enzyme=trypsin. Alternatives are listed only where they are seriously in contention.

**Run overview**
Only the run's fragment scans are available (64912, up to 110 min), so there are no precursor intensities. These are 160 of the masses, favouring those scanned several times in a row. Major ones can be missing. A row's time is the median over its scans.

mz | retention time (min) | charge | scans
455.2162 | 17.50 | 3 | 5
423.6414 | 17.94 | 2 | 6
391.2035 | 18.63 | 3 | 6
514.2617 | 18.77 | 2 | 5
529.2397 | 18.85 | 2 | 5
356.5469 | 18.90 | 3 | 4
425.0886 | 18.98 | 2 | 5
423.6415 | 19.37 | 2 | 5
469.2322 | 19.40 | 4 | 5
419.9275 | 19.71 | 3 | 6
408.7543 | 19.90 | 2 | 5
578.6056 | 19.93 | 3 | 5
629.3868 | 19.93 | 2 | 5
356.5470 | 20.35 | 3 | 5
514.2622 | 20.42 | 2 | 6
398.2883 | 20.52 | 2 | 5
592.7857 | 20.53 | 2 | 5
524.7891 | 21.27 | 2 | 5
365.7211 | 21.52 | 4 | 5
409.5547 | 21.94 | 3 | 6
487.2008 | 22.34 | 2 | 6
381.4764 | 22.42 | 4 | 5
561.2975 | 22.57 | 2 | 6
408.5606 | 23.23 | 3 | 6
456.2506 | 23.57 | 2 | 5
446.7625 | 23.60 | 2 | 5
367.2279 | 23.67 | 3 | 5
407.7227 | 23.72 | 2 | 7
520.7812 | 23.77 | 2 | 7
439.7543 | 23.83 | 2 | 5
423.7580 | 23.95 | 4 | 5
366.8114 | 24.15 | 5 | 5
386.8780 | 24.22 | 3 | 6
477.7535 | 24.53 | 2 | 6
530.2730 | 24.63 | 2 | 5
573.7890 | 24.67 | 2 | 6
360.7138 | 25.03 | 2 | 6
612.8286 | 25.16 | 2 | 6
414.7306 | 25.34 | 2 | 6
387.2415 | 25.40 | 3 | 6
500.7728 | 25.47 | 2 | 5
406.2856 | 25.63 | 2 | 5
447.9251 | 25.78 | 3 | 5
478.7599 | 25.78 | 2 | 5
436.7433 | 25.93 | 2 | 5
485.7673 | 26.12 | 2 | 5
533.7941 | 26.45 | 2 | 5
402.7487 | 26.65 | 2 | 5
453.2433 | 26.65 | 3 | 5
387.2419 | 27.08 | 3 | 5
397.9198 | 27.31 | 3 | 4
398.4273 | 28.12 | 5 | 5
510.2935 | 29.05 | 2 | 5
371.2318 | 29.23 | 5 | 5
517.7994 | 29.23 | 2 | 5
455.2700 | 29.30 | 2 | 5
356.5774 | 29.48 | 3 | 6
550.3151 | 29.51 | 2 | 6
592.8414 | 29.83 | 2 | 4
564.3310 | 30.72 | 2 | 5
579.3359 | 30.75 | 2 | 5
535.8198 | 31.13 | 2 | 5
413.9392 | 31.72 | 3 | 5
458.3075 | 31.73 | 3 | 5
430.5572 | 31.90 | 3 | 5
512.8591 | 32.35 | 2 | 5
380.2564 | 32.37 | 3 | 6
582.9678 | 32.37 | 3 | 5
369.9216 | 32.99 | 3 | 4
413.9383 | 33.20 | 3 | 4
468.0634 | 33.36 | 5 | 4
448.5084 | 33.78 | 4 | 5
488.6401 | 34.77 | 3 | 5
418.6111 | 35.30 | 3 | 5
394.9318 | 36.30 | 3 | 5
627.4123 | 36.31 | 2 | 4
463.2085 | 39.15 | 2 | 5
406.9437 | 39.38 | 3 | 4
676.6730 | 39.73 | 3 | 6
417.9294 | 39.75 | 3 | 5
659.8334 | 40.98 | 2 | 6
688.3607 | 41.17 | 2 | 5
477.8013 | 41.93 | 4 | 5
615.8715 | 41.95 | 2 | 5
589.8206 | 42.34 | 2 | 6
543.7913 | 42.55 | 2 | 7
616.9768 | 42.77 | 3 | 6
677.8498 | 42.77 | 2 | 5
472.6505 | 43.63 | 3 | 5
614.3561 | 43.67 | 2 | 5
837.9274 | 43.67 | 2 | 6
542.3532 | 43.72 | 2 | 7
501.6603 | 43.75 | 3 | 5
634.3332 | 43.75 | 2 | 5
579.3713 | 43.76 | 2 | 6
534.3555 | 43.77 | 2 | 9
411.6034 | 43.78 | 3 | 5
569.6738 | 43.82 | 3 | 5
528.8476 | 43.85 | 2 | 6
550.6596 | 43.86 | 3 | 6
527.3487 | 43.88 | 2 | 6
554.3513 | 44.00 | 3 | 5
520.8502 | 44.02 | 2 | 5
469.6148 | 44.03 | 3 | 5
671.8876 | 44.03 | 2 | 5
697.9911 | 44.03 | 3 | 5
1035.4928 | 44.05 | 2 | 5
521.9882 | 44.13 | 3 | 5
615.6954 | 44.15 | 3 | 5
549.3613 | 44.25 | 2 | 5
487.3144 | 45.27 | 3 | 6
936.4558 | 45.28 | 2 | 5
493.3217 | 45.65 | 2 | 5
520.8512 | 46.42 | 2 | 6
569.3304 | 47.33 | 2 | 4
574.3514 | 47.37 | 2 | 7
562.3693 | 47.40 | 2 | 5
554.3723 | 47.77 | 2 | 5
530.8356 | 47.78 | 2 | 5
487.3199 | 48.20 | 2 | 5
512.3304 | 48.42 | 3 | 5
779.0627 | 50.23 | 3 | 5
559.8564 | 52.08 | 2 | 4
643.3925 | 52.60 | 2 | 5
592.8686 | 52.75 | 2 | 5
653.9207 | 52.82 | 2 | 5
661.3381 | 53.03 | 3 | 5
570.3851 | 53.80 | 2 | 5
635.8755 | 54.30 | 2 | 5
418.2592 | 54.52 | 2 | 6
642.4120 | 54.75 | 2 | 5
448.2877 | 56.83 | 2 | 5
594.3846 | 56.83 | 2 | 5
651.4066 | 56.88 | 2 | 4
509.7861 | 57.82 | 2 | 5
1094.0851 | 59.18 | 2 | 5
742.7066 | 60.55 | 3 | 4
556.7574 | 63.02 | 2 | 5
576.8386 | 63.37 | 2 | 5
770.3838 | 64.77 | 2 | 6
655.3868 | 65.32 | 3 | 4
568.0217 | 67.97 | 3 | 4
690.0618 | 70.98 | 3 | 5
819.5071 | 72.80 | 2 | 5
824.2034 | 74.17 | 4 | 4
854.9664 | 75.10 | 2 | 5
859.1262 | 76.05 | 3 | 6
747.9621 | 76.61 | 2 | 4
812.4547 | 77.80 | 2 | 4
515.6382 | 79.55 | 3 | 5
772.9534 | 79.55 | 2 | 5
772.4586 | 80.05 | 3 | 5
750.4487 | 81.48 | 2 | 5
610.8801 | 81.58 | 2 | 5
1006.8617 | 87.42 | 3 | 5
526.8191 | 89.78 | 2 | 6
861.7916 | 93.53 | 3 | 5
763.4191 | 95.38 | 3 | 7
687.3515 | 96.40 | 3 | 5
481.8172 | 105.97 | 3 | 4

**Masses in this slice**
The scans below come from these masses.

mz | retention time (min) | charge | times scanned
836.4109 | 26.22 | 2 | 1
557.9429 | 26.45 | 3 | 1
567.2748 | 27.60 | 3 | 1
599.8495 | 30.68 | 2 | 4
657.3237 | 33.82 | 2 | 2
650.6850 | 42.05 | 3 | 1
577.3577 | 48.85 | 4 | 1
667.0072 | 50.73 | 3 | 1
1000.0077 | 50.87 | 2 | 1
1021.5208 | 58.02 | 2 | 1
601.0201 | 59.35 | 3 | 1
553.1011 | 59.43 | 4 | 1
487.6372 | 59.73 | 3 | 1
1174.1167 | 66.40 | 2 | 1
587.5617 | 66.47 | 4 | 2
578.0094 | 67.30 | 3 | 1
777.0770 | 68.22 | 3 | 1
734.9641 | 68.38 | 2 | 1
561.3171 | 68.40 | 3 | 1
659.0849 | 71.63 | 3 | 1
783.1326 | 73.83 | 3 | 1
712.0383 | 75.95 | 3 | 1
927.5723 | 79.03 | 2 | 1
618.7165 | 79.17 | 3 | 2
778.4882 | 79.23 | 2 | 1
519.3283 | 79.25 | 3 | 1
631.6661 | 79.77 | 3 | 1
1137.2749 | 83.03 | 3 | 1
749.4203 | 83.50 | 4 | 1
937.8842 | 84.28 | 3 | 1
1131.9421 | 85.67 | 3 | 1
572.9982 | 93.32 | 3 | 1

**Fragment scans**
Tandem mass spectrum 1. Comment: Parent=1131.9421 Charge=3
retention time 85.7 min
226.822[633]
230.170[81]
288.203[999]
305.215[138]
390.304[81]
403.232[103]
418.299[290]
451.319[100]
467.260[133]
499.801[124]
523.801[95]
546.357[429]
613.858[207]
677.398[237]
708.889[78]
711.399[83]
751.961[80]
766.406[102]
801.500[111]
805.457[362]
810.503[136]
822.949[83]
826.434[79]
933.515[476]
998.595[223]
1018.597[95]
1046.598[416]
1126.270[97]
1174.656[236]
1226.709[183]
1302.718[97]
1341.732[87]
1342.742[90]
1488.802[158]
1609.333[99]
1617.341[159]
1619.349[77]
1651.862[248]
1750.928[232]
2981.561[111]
Assignments: y2 +IR = 288.203, y3 +D = 403.232, y5 +K[TMTpro]Y = 998.595, y5++ = 499.801, y7 +LD = 1226.709, y7++ = 613.858, y8 +D = 1341.732, y9 +F = 1488.802, y10 +Y = 1651.862, y10++ = 826.434, y11 +V = 1750.928, b1 +[TMTpro]-L = 418.299, b2 +Q = 546.357, b3 +M = 677.398, b4 +Q = 805.457, b5 +Q = 933.515, b6 +L = 1046.598, b7 +Q = 1174.656, b8 +Q = 1302.718, a1 = 390.304, a6 = 1018.597, parent-NH3+++ = 1126.270, internal-DK[TMTpro]Y = 711.399, cleaved tag = 305.215, y8 isotope = 1342.742
Top hit: [TMTpro]-LQMQQLQQNNIVYFDLDK[TMTpro]YDIR (99%)

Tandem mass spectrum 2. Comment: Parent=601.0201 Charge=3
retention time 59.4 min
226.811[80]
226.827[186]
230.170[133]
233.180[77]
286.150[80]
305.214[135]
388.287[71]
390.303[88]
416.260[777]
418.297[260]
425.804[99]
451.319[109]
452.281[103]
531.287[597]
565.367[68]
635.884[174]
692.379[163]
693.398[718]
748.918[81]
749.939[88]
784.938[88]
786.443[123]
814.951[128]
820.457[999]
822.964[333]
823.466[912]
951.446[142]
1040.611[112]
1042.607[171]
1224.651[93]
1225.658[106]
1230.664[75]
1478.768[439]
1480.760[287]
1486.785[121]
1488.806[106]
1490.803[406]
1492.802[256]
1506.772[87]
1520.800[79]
Assignments: y3 +IQR = 416.260, y4 +D = 531.287, y8 = 951.446, y9++ +K[TMTpro] = 692.379, b1 +[TMTpro]-I = 418.297, b2++ +K[TMTpro] = 425.804, b6++ = 635.884, b7++ +D = 693.398, b8++ +I = 749.939, y2-NH3 = 286.150, a1 = 390.303, cleaved tag = 305.214
Top hit: [TMTpro]-IK[TMTpro]FSADDIQR (99%)

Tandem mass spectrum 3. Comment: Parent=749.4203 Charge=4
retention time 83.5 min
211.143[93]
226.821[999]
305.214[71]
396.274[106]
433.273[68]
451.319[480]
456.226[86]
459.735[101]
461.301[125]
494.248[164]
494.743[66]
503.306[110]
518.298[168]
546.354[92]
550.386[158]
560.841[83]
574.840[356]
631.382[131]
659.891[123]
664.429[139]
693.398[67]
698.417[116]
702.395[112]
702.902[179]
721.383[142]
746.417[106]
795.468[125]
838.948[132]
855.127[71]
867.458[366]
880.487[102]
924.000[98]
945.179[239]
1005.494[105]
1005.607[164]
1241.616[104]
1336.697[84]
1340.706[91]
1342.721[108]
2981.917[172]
Assignments: y1 +K[TMTpro] = 451.319, y4++ +ALR = 396.274, y9++ = 702.395, y12++ +GES = 838.948, y13++ +G = 867.458, y14++ +I = 924.000, b6++ = 518.298, b7++ +L = 574.840, b8++ +I = 631.382, b9++ +G = 659.891, b14++ = 880.487, y9-H2O++ = 693.398, cleaved tag = 305.214, y9++ isotope = 702.902
Top hit: [TMTpro]-REQFLGLIGGESPAWEEALRK[TMTpro] (90%)
Probable co-eluting peptide: [TMTpro]-GVMENTSFAPLMNVK[TMTpro] [z=3] - b2 = 461.301, y2 = 550.386, y3 = 664.429, b4 = 721.383, y4 = 795.468, y6 = 1005.607, b9 = 1241.616

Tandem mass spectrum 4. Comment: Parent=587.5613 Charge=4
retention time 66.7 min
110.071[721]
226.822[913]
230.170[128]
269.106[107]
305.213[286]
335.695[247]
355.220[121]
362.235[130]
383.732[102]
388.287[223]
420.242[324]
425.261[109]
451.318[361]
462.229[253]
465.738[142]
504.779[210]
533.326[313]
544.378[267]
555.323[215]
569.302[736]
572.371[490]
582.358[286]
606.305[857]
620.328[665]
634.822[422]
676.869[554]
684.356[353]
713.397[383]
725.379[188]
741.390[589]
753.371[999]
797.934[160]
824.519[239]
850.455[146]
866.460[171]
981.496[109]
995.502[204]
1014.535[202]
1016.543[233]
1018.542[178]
Assignments: y4 = 462.229, y8++ = 620.328, y9++ +I = 676.869, y10++ +E = 741.390, y11++ +I = 797.934, b1 +[TMTpro]-N[Deamidated] = 420.242, b3 +GE = 606.305, b4 +F = 753.371, b5 +I = 866.460, b6 +E = 995.502, a4 = 725.379, cleaved tag = 305.213
Top hit: [TMTpro]-N[Deamidated]GEFIEITEK[TMTpro]DTEGR (99%)

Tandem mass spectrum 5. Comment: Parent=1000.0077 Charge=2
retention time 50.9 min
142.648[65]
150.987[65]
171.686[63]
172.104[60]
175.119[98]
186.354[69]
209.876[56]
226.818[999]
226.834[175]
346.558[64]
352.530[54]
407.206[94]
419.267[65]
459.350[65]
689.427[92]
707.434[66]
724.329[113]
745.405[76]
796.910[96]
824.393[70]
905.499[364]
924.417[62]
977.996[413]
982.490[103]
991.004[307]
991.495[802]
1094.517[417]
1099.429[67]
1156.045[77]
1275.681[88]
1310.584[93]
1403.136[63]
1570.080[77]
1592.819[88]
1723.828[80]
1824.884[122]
Assignments: y1 +R = 175.119, y3 +MT = 407.206, y6 +TSE = 724.329, y8 +AE = 924.417, y10 +VA = 1094.517, y12 +TD = 1310.584, b3 +[TMTpro]-IRD = 689.427, b5 +TD = 905.499, b9 = 1275.681, b12 +TSE = 1592.819, b12++ = 796.910, b13 +M = 1723.828, b14 +T = 1824.884, parent-H2O++ = 991.004, parent-NH3++ = 991.495
Top hit: [TMTpro]-IRDTDVAAETSEMTR (99%)

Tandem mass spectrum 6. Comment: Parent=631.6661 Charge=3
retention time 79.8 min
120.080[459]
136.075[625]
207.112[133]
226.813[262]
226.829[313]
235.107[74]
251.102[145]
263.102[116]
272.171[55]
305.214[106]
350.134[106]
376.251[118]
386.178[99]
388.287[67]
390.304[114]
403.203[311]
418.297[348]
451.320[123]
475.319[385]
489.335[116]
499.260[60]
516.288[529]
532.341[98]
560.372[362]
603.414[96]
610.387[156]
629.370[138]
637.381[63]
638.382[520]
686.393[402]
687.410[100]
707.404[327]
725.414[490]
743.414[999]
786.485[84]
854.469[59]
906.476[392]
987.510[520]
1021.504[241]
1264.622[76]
Assignments: y3 +NNR = 403.203, y4 +I = 516.288, y5 +L = 629.370, y6 +G = 686.393, y7 +G = 743.414, y8 +Y = 906.476, y9 +D = 1021.504, b1 +[TMTpro]-I = 418.297, b2 +G = 475.319, b3 +Y = 638.382, b4 +S = 725.414, b6 +FD = 987.510, b9 +YGG = 1264.622, y3-NH3 = 386.178, y4-NH3 = 499.260, b4-H2O = 707.404, b5-H2O = 854.469, a1 = 390.304, a3 = 610.387, internal-SF-CO = 207.112, internal-SF = 235.107, internal-YS = 251.102, internal-FD = 263.102, internal-SFD = 350.134, imm(F) = 120.080, imm(Y) = 136.075, cleaved tag = 305.214
Top hit: [TMTpro]-IGYSFDYGGLINNR (99%)

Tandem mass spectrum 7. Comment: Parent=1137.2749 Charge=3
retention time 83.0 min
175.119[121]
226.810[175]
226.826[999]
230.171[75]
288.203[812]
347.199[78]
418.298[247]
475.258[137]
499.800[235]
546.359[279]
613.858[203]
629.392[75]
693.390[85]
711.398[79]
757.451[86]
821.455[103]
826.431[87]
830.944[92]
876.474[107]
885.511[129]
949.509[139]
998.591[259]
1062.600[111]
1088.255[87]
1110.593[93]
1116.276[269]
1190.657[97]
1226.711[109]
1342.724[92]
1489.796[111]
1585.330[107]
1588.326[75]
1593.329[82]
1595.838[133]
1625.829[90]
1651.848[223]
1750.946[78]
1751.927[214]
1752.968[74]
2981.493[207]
Against scan 1, the neutral mass is about 16.00 Da heavier. The peaks in common include scan 1's y2, y5, y5++, y7, y7++, y10, y10++ and y11. Shifted by that mass: that scan's b3 to 693.390, b4 to 821.455, b5 to 949.509, b6 to 1062.600, b7 to 1190.657.
Assignments: y1 +R = 175.119, y2 +I = 288.203, y5 +K[TMTpro]YD = 998.591, y5++ = 499.800, y7 +LD = 1226.711, y7++ = 613.858, y10 +YFD = 1651.848, y10++ = 826.431, y11 +V = 1750.946, y15++ = 1110.593, b1 +[TMTpro]-L = 418.298, b2 +Q = 546.359, b3 +M[Oxidation] = 693.390, b4 +Q = 821.455, b5 +Q = 949.509, b6 +L = 1062.600, b7 +Q = 1190.657, b3-CH4SO = 629.392, b4-CH4SO = 757.451, b5-CH4SO = 885.511, internal-DK[TMTpro]Y = 711.398
Top hit: [TMTpro]-LQM[Oxidation]QQLQQNNIVYFDLDK[TMTpro]YDIR (99%)

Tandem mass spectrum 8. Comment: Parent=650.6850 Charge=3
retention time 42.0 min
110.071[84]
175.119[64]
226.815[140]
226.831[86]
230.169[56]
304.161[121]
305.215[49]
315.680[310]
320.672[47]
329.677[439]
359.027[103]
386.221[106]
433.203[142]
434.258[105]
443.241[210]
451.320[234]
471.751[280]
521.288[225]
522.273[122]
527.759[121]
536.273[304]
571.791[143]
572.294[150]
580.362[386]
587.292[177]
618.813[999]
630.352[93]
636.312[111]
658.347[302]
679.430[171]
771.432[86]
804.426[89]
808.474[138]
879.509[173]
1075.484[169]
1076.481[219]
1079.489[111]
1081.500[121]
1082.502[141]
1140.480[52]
Assignments: y1 +K[TMTpro] = 451.320, y2 +E = 580.362, y3 +V = 679.430, y4 +E = 808.474, y5 +A = 879.509, b1 +[TMTpro]-E = 434.258, b2 +S = 521.288, b3 +H = 658.347, b3++ = 329.677, b4 +L = 771.432, b4++ = 386.221, b5++ +N = 443.241, b6++ +G = 471.751, b7++ +E = 536.273, b8++ +A = 571.791, b9++ +E = 636.312, b3-H2O++ = 320.672, b7-NH3++ = 527.759, a3 = 630.352, imm(H) = 110.071, cleaved tag = 305.215, b8++ isotope = 572.294
Top hit: [TMTpro]-ESHLNGEAEVEK[TMTpro] (99%)

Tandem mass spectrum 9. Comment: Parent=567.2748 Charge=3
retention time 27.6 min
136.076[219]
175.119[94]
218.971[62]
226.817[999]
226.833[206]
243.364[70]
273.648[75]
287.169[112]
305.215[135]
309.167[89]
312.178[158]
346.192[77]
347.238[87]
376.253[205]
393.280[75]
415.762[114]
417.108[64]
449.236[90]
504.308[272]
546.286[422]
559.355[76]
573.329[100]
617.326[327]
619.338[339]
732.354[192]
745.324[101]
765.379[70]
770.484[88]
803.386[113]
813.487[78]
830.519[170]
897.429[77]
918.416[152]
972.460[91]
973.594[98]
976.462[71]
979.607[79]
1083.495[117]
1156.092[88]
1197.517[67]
Assignments: y1 +R = 175.119, y2 +H = 312.178, y3 +H = 449.236, y4 +P = 546.286, y4++ = 273.648, y5 +A = 617.326, y5++ = 309.167, y6 +D = 732.354, y7 +A = 803.386, y8 +D = 918.416, b1 +[TMTpro]-A = 376.253, b2 +Q = 504.308, b3 +S[Formyl] = 619.338, b5 +YD = 897.429, b7 +AD = 1083.495, b4-NH3 = 765.379, imm(Y) = 136.076, cleaved tag = 305.215
Top hit: [TMTpro]-AQS[Formyl]YDADAPHHR (90%)

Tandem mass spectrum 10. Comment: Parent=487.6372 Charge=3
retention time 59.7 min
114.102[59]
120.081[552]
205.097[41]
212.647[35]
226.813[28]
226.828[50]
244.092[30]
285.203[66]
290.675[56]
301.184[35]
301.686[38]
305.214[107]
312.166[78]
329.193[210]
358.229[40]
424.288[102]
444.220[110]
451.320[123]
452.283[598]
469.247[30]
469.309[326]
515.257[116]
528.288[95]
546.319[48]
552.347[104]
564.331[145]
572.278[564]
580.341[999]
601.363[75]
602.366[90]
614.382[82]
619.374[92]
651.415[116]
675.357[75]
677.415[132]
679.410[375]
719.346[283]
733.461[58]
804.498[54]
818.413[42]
Assignments: y1 +K[TMTpro] = 451.320, y2 +Y = 614.382, b3 +[TMTpro]-GTT = 564.331, b4 +L = 677.415, b3-H2O = 546.319, cleaved tag = 305.214
Top hit: [TMTpro]-GTTLVAYK[TMTpro] (90%)

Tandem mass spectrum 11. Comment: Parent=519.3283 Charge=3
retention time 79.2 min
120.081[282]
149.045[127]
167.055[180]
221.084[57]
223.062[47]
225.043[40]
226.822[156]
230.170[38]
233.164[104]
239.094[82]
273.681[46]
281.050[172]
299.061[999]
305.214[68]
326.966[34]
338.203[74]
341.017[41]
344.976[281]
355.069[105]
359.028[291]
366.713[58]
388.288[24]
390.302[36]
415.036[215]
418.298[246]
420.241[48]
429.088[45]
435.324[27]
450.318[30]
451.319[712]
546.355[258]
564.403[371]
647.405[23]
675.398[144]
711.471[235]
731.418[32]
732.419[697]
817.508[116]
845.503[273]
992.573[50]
Assignments: y1 +K[TMTpro] = 451.319, y2 +L = 564.403, y3 +F = 711.471, b1 +[TMTpro]-L = 418.298, b2 +Q = 546.355, b3 +E = 675.398, b4 +G = 732.419, b5 +I = 845.503, b6 +F = 992.573, a1 = 390.302, a3 = 647.405, a5 = 817.508, imm(F) = 120.081, cleaved tag = 305.214
Top hit: [TMTpro]-LQEGIFLK[TMTpro] (99%)

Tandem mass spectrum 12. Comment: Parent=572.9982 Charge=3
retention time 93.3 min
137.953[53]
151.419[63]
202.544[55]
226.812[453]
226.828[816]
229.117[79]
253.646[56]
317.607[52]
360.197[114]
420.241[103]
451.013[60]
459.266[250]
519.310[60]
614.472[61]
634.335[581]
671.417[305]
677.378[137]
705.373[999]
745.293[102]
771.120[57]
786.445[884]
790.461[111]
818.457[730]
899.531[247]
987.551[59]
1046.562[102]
Assignments: y3 +NAR = 360.197, y4 +V = 459.266, y6 +VL = 671.417, y7 +D = 786.445, y8 +I = 899.531, b1 +[TMTpro]-D = 420.241, b2 +V = 519.310, b3 +D = 634.335, b4 +A = 705.373, b5 +L = 818.457, b7 +ID = 1046.562, a4 = 677.378, a5 = 790.461, internal-ID = 229.117
Top hit: [TMTpro]-DVDALIDVLVNAR (99%)

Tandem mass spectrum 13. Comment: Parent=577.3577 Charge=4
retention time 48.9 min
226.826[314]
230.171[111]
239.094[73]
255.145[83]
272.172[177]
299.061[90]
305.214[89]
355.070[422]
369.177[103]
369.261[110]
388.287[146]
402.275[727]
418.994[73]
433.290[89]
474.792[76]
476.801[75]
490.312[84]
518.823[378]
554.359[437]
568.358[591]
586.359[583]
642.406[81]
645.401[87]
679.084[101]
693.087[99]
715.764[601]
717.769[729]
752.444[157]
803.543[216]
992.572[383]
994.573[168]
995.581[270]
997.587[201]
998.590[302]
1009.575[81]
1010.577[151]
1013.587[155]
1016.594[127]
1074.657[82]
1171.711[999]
Assignments: y2 +PR = 272.172, y4 +VK[TMTpro] = 803.543, y4++ = 402.275, y7 +GVD = 1074.657, y8 +P = 1171.711, y8++ = 586.359, b1++ +[TMTpro]-K[TMTpro] = 369.261, b2++ +Q = 433.290, b3++ +N = 490.312, b4++ +G = 518.823, b5++ +V = 568.358, b9++ = 752.444, b11+++ +VK[TMTpro] = 679.084, y2-NH3 = 255.145, internal-PGVD = 369.177, cleaved tag = 305.214
Top hit: [TMTpro]-K[TMTpro]QNGVPGVDVK[TMTpro]PR (99%)

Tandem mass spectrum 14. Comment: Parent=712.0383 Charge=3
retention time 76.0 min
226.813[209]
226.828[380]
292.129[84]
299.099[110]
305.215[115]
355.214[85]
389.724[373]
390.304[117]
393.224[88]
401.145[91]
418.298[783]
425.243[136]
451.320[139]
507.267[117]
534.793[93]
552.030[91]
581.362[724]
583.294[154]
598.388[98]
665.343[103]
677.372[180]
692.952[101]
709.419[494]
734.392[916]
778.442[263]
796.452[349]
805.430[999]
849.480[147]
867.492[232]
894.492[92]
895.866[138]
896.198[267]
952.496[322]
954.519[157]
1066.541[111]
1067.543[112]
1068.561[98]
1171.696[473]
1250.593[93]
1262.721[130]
Assignments: y3 +FAR = 393.224, y4 +N = 507.267, y6 +GL = 677.372, y7 +G = 734.392, y8 +A = 805.430, y9 +F = 952.496, y10 +N = 1066.541, b1 +[TMTpro]-L = 418.298, b2 +Y = 581.362, b3 +Q = 709.419, b4 +S = 796.452, b5 +A = 867.492, b6 +S = 954.519, b7 +N = 1068.561, y12-NH3 = 1250.593, b4-H2O = 778.442, b5-H2O = 849.480, a1 = 390.304, internal-YQ = 292.129, cleaved tag = 305.215, y10 isotope = 1067.543
Top hit: [TMTpro]-LYQSASNNFAGGLNFAR (99%)

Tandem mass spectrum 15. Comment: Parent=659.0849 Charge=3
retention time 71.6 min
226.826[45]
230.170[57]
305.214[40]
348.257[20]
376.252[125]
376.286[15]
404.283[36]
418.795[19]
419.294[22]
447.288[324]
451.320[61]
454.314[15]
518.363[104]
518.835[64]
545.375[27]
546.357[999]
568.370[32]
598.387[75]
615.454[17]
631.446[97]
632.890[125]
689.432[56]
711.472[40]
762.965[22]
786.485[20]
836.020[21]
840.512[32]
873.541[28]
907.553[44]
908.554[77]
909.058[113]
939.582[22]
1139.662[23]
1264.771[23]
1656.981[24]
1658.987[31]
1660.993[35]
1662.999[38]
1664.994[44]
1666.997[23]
Assignments: y1 +K[TMTpro] = 451.320, y2 +F = 598.387, y3 +I = 711.472, y4 +E = 840.512, y5 +V = 939.582, y7 +AE = 1139.662, y8++ +K[TMTpro] = 786.485, b1 +[TMTpro]-V = 404.283, b2++ +K[TMTpro] = 418.795, b3++ +A = 454.314, b4++ +E = 518.835, b5++ +V = 568.370, b6 +E = 1264.771, b6++ = 632.890, b7++ +I = 689.432, b8++ +F = 762.965, a1 = 376.286, cleaved tag = 305.214
Top hit: [TMTpro]-VK[TMTpro]AEVEIFK[TMTpro] (99%)

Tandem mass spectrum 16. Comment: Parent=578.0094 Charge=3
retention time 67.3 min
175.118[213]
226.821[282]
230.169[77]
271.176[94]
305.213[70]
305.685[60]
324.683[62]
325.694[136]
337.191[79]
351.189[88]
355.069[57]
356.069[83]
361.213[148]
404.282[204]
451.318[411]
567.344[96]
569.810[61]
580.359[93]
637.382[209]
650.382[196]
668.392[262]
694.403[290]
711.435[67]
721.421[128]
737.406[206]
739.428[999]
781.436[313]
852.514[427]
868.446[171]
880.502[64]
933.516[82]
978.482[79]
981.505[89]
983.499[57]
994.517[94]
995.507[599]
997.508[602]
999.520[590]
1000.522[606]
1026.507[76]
Assignments: y1 +K[TMTpro] = 451.318, y2 +E = 580.359, y3 +G = 637.382, y4 +G = 694.403, y5 +S = 781.436, y6 +V = 880.502, b1 +[TMTpro]-V = 404.282, b2 +Y = 567.344, b3 +T = 668.392, b4 +A = 739.428, b5 +I = 852.514, b3-H2O = 650.382, b4-H2O = 721.421, a4 = 711.435, cleaved tag = 305.213
Top hit: [TMTpro]-VYTAIVSGGEK[TMTpro] (99%)

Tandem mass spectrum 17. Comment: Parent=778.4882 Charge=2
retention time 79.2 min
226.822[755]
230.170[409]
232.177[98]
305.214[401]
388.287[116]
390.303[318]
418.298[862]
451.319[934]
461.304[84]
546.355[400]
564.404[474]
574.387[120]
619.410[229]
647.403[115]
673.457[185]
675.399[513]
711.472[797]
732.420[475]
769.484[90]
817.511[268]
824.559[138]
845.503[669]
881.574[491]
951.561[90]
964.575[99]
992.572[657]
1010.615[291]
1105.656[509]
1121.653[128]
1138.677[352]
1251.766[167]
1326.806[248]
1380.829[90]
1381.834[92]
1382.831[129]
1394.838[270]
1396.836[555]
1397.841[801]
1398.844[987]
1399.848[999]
The same neutral mass as scan 11, at another charge and at about the same time. Shared peaks include scan 11's b2, b3, b4, b5, b6, y1, y2 and y3.
Assignments: y1 +K[TMTpro] = 451.319, y2 +L = 564.404, y3 +F = 711.472, y4 +I = 824.559, y5 +G = 881.574, y6 +E = 1010.615, y7 +Q = 1138.677, b1 +[TMTpro]-L = 418.298, b2 +Q = 546.355, b3 +E = 675.399, b4 +G = 732.420, b5 +I = 845.503, b6 +F = 992.572, b7 +L = 1105.656, y7-NH3 = 1121.653, a1 = 390.303, a3 = 647.403, a5 = 817.511, a6 = 964.575, parent-H2O++ = 769.484, cleaved tag = 305.214
Top hit: [TMTpro]-LQEGIFLK[TMTpro] (99%)

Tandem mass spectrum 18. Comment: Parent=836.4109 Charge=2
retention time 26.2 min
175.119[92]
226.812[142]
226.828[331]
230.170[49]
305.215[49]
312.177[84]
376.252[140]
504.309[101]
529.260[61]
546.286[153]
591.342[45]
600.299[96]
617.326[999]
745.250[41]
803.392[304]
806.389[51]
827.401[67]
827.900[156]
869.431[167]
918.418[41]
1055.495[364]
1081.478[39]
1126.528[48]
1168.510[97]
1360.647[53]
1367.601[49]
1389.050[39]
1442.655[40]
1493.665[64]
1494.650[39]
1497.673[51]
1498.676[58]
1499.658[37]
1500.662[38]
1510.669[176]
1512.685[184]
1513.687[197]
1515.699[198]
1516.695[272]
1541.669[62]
Compared with scan 9, this peptide measures about 28.00 Da lighter. The peaks in common include that scan's b1, b2, y1, y2, y4, y5, y7 and y8. Moved by the same mass: that scan's b3 to 591.342, b5 to 869.431, b7 to 1055.495.
Assignments: y1 +R = 175.119, y2 +H = 312.177, y4 +PH = 546.286, y5 +A = 617.326, y7 +AD = 803.392, y8 +D = 918.418, y9 +Y = 1081.478, y10 +S = 1168.510, b1 +[TMTpro]-A = 376.252, b2 +Q = 504.309, b3 +S = 591.342, b5 +YD = 869.431, b7 +AD = 1055.495, b8 +A = 1126.528, b10 +PH = 1360.647, y4-NH3 = 529.260, y5-NH3 = 600.299, parent-H2O++ = 827.401, parent-NH3++ = 827.900, cleaved tag = 305.215
Top hit: [TMTpro]-AQSYDADAPHHR (99%)

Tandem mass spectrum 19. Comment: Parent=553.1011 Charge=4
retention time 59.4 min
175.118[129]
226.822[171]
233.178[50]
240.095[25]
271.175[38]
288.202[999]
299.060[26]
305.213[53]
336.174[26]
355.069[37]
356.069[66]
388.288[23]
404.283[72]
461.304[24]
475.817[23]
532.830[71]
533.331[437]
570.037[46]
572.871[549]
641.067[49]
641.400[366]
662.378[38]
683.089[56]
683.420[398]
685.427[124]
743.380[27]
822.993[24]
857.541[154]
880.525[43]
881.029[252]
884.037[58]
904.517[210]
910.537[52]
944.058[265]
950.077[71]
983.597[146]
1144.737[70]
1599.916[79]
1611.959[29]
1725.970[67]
Assignments: y1 +R = 175.118, y2 +I = 288.202, y7 = 1144.737, y7++ = 572.871, b1 +[TMTpro]-V = 404.283, b2 +G = 461.304, b4++ +GK[TMTpro] = 475.817, b5++ +D = 533.331, b8+++ +PIK[TMTpro] = 570.037, b10+++ +VD = 641.400, y2-NH3 = 271.175, internal-GGK[TMTpro]D = 662.378, internal-PIK[TMTpro]VD = 857.541, cleaved tag = 305.213
Top hit: [TMTpro]-VGGK[TMTpro]DPIK[TMTpro]VDIR (99%)

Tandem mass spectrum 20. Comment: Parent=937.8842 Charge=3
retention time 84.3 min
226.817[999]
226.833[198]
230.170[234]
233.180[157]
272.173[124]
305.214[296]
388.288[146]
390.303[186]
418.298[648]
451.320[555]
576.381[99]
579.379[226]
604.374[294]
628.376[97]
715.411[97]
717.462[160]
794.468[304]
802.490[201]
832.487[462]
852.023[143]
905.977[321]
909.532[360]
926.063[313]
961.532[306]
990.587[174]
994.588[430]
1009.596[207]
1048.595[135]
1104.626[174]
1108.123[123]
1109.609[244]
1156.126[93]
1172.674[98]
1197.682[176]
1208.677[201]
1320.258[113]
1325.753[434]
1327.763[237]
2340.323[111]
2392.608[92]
Assignments: y1 +K[TMTpro] = 451.320, y2 +Q = 579.379, y4 +SQ = 794.468, y6 +SL = 994.588, y7 +D = 1109.609, y8 +V = 1208.677, y11++ +PLK[TMTpro] = 926.063, y12++ +E = 990.587, y15++ +WLD = 1197.682, b1 +[TMTpro]-L = 418.298, b2 +W = 604.374, b3 +L = 717.462, b4 +D = 832.487, b5 +E = 961.532, b8++ +PLK[TMTpro] = 802.490, b9++ +V = 852.023, b10++ +D = 909.532, b12++ +SL = 1009.596, b14-H2O++ = 1108.123, a1 = 390.303, a2 = 576.381, cleaved tag = 305.214
Top hit: [TMTpro]-LWLDEPLK[TMTpro]VDSLSQQK[TMTpro] (99%)

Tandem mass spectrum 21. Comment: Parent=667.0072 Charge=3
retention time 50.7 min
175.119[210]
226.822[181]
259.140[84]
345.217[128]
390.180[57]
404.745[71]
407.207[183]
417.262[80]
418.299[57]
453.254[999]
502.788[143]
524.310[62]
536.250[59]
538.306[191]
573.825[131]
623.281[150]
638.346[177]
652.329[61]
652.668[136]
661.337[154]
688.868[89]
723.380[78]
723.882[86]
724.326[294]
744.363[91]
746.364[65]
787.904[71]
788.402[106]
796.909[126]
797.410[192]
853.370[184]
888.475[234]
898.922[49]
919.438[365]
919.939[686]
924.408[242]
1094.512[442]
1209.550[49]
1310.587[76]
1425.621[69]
Same neutral mass as scan 5, in a different charge state and at about the same time. Recurring here: scan 5's b12++, y1, y3, y6, y8, y10 and y12.
Assignments: y1 +R = 175.119, y3 +MT = 407.207, y4 +E = 536.250, y5 +S = 623.281, y6 +T = 724.326, y7 +E = 853.370, y8 +A = 924.408, y10 +VA = 1094.512, y11 +D = 1209.550, y12 +T = 1310.587, y13 +D = 1425.621, b1 +[TMTpro]-I = 418.299, b3++ +RD = 345.217, b5++ +TD = 453.254, b6++ +V = 502.788, b7++ +A = 538.306, b8++ +A = 573.825, b9++ +E = 638.346, b10++ +T = 688.868, b12++ +SE = 796.909, y2-NH3 = 259.140, y3-NH3 = 390.180, b5-NH3 = 888.475, b11-H2O++ = 723.380, b12-H2O++ = 787.904, parent-NH3+++ = 661.337, b11-H2O++ isotope = 723.882, b12-H2O++ isotope = 788.402, b12++ isotope = 797.410
Top hit: [TMTpro]-IRDTDVAAETSEMTR (99%)

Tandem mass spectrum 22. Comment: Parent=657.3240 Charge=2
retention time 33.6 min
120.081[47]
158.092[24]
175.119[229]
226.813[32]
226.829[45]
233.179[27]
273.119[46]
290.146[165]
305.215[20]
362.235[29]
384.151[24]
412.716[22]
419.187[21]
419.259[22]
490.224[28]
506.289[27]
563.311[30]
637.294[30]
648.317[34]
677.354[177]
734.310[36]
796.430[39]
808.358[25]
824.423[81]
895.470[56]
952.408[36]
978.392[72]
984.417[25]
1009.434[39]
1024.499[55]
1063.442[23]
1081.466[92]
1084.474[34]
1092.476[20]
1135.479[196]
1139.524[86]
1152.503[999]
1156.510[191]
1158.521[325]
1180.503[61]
Assignments: y1 +R = 175.119, y2 +D = 290.146, y3 +E = 419.187, y4 +A = 490.224, y5 +F = 637.294, y7 +GN = 808.358, y9 +GS = 952.408, b1 +[TMTpro]-G = 362.235, b2 +G = 419.259, b3 +S = 506.289, b4 +G = 563.311, b5 +N = 677.354, b6 +F = 824.423, b8 +AE = 1024.499, b9 +D = 1139.524, y1-NH3 = 158.092, y2-NH3 = 273.119, y6-NH3 = 734.310, a6 = 796.430, parent-H2O++ = 648.317, imm(F) = 120.081, cleaved tag = 305.215
Top hit: [TMTpro]-GGSGNFAEDR (99%)

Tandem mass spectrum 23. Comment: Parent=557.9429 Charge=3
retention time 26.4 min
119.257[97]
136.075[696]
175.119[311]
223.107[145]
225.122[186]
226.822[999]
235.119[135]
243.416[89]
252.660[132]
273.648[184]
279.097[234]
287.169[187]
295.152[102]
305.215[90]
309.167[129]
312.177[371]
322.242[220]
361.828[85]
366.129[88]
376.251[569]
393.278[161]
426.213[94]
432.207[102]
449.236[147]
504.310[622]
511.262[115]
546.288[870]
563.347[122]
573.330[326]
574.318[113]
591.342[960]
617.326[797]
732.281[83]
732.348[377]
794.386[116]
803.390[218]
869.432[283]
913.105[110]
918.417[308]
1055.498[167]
Same neutral mass as scan 18, at another charge and at about the same time. Recurring here: that scan's b5, b7, y1, y2, y4, y5, y7 and y8.
Assignments: y1 +R = 175.119, y2 +H = 312.177, y3 +H = 449.236, y3++ = 225.122, y4 +P = 546.288, y4++ = 273.648, y5 +A = 617.326, y5++ = 309.167, y6 +D = 732.348, y7 +A = 803.390, y8 +D = 918.417, b1 +[TMTpro]-A = 376.251, b2 +Q = 504.310, b3 +S = 591.342, b5 +YD = 869.432, b7 +AD = 1055.498, y2-NH3 = 295.152, y3-NH3 = 432.207, b3-H2O = 573.330, b3-NH3 = 574.318, a3 = 563.347, internal-PH = 235.119, internal-YD = 279.097, internal-SYD = 366.129, imm(Y) = 136.075, cleaved tag = 305.215
Top hit: [TMTpro]-AQSYDADAPHHR (99%)

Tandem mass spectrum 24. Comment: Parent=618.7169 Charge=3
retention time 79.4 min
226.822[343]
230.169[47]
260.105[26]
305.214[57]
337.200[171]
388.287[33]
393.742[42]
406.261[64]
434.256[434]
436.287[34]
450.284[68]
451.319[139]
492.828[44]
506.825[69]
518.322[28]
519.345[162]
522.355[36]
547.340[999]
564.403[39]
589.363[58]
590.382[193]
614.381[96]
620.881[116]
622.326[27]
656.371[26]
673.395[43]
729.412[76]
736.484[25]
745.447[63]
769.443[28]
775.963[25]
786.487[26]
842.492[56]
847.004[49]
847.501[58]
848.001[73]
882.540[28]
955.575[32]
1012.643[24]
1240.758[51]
Assignments: y1 +K[TMTpro] = 451.319, y2 +Y = 614.381, y3 +D = 729.412, y4 +L = 842.492, y5 +L = 955.575, b3 +[TMTpro]-RPD = 673.395, b3++ = 337.200, b4++ +L = 393.742, b5++ +I = 450.284, b6 +L = 1012.643, b6++ = 506.825, b8 +LD = 1240.758, b8++ = 620.881, b3-NH3 = 656.371, b4-NH3 = 769.443, b5-NH3 = 882.540, cleaved tag = 305.214
Top hit: [TMTpro]-RPDLILLDYK[TMTpro] (99%)

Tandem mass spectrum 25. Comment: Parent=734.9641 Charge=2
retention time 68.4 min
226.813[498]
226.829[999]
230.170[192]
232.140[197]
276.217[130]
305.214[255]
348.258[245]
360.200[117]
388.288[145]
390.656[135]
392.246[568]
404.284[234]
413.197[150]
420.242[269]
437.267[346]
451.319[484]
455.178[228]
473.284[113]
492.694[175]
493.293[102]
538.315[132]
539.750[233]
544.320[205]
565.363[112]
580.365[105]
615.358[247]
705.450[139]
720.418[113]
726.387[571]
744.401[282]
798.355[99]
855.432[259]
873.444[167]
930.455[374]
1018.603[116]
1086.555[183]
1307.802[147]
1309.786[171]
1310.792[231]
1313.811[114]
Assignments: y1 +K[TMTpro] = 451.319, y2 +E = 580.365, b1 +[TMTpro]-V = 404.284, b4 +SLT = 705.450, b7 +LAE = 1018.603, cleaved tag = 305.214
Top hit: [TMTpro]-VSLTLAEK[TMTpro] (90%)

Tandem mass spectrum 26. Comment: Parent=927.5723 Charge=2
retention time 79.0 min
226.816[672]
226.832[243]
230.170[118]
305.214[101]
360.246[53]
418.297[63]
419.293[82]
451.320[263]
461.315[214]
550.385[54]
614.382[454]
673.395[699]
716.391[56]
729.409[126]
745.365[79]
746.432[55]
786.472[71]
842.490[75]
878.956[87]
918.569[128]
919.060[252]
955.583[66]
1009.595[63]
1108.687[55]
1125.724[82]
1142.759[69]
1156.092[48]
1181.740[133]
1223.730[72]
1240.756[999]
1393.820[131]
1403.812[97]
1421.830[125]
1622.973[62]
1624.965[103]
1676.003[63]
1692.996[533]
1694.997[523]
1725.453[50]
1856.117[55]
Same neutral mass as scan 24, at another charge and at about the same time. The peaks in common include scan 24's b3, b8, y1, y2, y3, y4 and y5.
Assignments: y1 +K[TMTpro] = 451.320, y2 +Y = 614.382, y3 +D = 729.409, y4 +L = 842.490, y5 +L = 955.583, y7 +LI = 1181.740, y9 +PD = 1393.820, b1 +[TMTpro]-R = 461.315, b3 +PD = 673.395, b4 +L = 786.472, b7 +ILL = 1125.724, b8 +D = 1240.756, b9 +Y = 1403.812, b7-NH3 = 1108.687, b8-NH3 = 1223.730, parent-H2O++ = 918.569, parent-NH3++ = 919.060, cleaved tag = 305.214
Top hit: [TMTpro]-RPDLILLDYK[TMTpro] (99%)

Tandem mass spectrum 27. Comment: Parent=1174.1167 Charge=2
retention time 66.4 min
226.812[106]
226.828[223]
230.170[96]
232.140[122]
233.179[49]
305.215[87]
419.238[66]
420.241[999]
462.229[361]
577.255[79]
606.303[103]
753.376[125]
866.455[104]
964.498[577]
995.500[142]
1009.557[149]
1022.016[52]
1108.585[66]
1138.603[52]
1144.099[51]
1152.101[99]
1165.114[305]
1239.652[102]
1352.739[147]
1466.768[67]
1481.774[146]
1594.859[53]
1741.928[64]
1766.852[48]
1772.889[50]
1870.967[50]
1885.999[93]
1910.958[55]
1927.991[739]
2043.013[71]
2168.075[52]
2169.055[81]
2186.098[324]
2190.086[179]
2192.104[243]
The same neutral mass as scan 4, in a different charge state and at about the same time. Shared peaks include that scan's b1, b3, b4, b5, b6 and y4.
Assignments: y2 +GR = 232.140, y4 +TE = 462.229, y5 +D = 577.255, y6 +K[TMTpro] = 1009.557, y7 +E = 1138.603, y8 +T = 1239.652, y9 +I = 1352.739, y10 +E = 1481.774, y11 +I = 1594.859, y12 +F = 1741.928, y13 +E = 1870.967, y14 +G = 1927.991, y14++ = 964.498, b1 +[TMTpro]-N[Deamidated] = 420.241, b3 +GE = 606.303, b4 +F = 753.376, b5 +I = 866.455, b6 +E = 995.500, b7 +I = 1108.585, b11 = 1885.999, y14-NH3 = 1910.958, parent-H2O++ = 1165.114, cleaved tag = 305.215
Top hit: [TMTpro]-N[Deamidated]GEFIEITEK[TMTpro]DTEGR (99%)

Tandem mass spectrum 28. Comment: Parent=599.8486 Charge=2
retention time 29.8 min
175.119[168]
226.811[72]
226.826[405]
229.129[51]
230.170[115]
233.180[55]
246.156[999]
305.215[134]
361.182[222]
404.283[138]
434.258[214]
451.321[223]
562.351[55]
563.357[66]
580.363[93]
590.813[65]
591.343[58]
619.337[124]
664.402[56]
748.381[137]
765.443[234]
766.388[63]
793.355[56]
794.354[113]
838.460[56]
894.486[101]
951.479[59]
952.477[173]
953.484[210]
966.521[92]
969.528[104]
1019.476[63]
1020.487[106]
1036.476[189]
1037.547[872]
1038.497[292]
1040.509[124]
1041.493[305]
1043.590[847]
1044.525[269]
Assignments: none made
Top hit: no reliable match

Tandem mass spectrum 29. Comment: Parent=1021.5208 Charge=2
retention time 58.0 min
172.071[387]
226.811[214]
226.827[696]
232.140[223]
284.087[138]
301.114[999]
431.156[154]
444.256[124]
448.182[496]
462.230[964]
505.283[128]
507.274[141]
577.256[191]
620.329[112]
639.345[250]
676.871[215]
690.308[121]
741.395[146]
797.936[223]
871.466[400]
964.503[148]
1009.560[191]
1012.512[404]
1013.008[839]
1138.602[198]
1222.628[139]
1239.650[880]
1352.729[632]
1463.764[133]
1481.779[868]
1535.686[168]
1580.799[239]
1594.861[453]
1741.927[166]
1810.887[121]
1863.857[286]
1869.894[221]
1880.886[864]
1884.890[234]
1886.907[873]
Compared with scan 4, the neutral mass is about 305.19 Da lighter. Recurring here: scan 4's y4, y8++, y9++, y10++ and y11++. Moved by the same mass: scan 4's b3 to 301.114, b4 to 448.182, b6 to 690.308.
Assignments: y2 +GR = 232.140, y4 +TE = 462.230, y5 +D = 577.256, y6 +K[TMTpro] = 1009.560, y7 +E = 1138.602, y8 +T = 1239.650, y8++ = 620.329, y9 +I = 1352.729, y9++ = 676.871, y10 +E = 1481.779, y10++ = 741.395, y11 +I = 1594.861, y11++ = 797.936, y12 +F = 1741.927, y12++ = 871.466, y14++ +GE = 964.503, b2 +NG = 172.071, b3 +E = 301.114, b4 +F = 448.182, b6 +IE = 690.308, b11 = 1580.799, b13 +TE = 1810.887, y8-NH3 = 1222.628, y10-H2O = 1463.764, b3-NH3 = 284.087, b4-NH3 = 431.156, parent-H2O++ = 1012.512, parent-NH3++ = 1013.008
Top hit: NGEFIEITEK[TMTpro]DTEGR (99%)

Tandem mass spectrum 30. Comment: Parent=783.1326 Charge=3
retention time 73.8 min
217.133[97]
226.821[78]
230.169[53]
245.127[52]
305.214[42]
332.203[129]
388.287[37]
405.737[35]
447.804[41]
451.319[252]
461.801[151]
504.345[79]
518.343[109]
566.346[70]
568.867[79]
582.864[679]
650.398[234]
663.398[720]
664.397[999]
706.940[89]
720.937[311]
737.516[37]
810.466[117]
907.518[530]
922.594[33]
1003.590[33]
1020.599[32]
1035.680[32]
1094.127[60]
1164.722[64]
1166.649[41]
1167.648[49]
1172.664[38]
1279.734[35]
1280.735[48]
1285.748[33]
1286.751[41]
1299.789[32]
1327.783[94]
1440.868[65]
Assignments: y1 +K[TMTpro] = 451.319, y2 +D = 566.346, y3 +P = 663.398, y3++ = 332.203, y4 +F = 810.466, y4++ = 405.737, y5 +P = 907.518, y6 +I = 1020.599, b1 +[TMTpro]-K[TMTpro] = 737.516, b3 +GQ = 922.594, b3++ = 461.801, b4 +I = 1035.680, b4++ = 518.343, b5 +E = 1164.722, b5++ = 582.864, b6 +Y = 1327.783, b6++ = 664.397, b7 +I = 1440.868, b7++ = 720.937, y7-NH3 = 1166.649, a6 = 1299.789, internal-PF-CO = 217.133, internal-PF = 245.127, cleaved tag = 305.214, y7-NH3 isotope = 1167.648
Top hit: [TMTpro]-K[TMTpro]GQIEYIPFPDK[TMTpro] (99%)

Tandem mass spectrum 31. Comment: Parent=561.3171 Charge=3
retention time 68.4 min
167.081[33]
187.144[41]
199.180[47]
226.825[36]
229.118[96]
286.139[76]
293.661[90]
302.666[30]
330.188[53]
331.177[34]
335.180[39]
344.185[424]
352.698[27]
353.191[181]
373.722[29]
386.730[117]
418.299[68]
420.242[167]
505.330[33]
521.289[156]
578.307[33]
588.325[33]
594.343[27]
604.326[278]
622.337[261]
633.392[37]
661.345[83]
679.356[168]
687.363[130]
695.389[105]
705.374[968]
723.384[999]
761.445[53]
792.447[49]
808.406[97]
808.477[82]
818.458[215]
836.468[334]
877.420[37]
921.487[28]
Assignments: y4 = 588.325, y6 +GY = 808.406, y7 +I = 921.487, b1 +[TMTpro]-I = 418.299, b2 +S = 505.330, b3 +Q = 633.392, b4 +Q = 761.445
Top hit: [TMTpro]-ISQQIGYYLHR (90%)

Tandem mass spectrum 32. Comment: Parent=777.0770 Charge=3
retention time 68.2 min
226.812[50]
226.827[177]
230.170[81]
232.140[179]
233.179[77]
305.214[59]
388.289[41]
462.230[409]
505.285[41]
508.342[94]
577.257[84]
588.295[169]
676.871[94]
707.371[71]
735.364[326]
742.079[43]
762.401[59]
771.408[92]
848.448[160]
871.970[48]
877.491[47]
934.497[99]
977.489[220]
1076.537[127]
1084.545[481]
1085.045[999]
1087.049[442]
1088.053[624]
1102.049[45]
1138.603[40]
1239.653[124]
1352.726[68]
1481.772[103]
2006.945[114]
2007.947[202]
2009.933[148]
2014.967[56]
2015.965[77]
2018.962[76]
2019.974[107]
Compared with scan 29, this peptide measures about 287.18 Da heavier. Recurring here: scan 29's y2, y4, y5, y7, y8, y9, y9++ and y10. Shifted by that mass: that scan's b3 to 588.295, b4 to 735.364, b6 to 977.489.
Assignments: y2 +GR = 232.140, y4 +TE = 462.230, y5 +D = 577.257, y6++ +K[TMTpro] = 505.285, y7 +E = 1138.603, y8 +T = 1239.653, y9 +I = 1352.726, y9++ = 676.871, y10 +E = 1481.772, b3 +[TMTpro]-N[Ammonia-loss]GE = 588.295, b4 +F = 735.364, b5 +I = 848.448, b6 +E = 977.489, b11++ = 934.497, a4 = 707.371, parent-NH3+++ = 771.408, cleaved tag = 305.214
Top hit: [TMTpro]-N[Ammonia-loss]GEFIEITEK[TMTpro]DTEGR (70%); or another sequence or form (30%)

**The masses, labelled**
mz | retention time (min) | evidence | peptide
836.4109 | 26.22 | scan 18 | [TMTpro]-AQSYDADAPHHR
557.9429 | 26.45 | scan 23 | [TMTpro]-AQSYDADAPHHR
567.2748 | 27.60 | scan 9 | [TMTpro]-AQS[Formyl]YDADAPHHR
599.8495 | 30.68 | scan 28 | unlabelled
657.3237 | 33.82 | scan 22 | [TMTpro]-GGSGNFAEDR
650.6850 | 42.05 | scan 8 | [TMTpro]-ESHLNGEAEVEK[TMTpro]
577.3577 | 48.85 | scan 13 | [TMTpro]-K[TMTpro]QNGVPGVDVK[TMTpro]PR
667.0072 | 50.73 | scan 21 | [TMTpro]-IRDTDVAAETSEMTR
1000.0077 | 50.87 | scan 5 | [TMTpro]-IRDTDVAAETSEMTR
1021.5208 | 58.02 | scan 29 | NGEFIEITEK[TMTpro]DTEGR
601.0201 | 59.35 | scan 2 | [TMTpro]-IK[TMTpro]FSADDIQR
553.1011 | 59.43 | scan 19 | [TMTpro]-VGGK[TMTpro]DPIK[TMTpro]VDIR
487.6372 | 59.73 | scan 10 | [TMTpro]-GTTLVAYK[TMTpro]
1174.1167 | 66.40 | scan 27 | [TMTpro]-N[Deamidated]GEFIEITEK[TMTpro]DTEGR
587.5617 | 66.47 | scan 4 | [TMTpro]-N[Deamidated]GEFIEITEK[TMTpro]DTEGR
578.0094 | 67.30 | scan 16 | [TMTpro]-VYTAIVSGGEK[TMTpro]
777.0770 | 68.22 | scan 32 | [TMTpro]-N[Ammonia-loss]GEFIEITEK[TMTpro]DTEGR (uncertain)
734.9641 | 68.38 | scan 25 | [TMTpro]-VSLTLAEK[TMTpro]
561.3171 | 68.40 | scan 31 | [TMTpro]-ISQQIGYYLHR
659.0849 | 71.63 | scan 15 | [TMTpro]-VK[TMTpro]AEVEIFK[TMTpro]
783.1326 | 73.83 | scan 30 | [TMTpro]-K[TMTpro]GQIEYIPFPDK[TMTpro]
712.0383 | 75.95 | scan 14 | [TMTpro]-LYQSASNNFAGGLNFAR
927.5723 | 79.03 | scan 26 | [TMTpro]-RPDLILLDYK[TMTpro]
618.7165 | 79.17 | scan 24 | [TMTpro]-RPDLILLDYK[TMTpro]
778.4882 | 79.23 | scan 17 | [TMTpro]-LQEGIFLK[TMTpro]
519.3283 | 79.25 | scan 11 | [TMTpro]-LQEGIFLK[TMTpro]
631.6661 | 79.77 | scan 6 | [TMTpro]-IGYSFDYGGLINNR
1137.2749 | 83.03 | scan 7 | [TMTpro]-LQM[Oxidation]QQLQQNNIVYFDLDK[TMTpro]YDIR
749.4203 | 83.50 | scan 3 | [TMTpro]-REQFLGLIGGESPAWEEALRK[TMTpro]
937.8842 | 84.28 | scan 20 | [TMTpro]-LWLDEPLK[TMTpro]VDSLSQQK[TMTpro]
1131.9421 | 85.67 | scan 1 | [TMTpro]-LQMQQLQQNNIVYFDLDK[TMTpro]YDIR
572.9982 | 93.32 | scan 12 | [TMTpro]-DVDALIDVLVNAR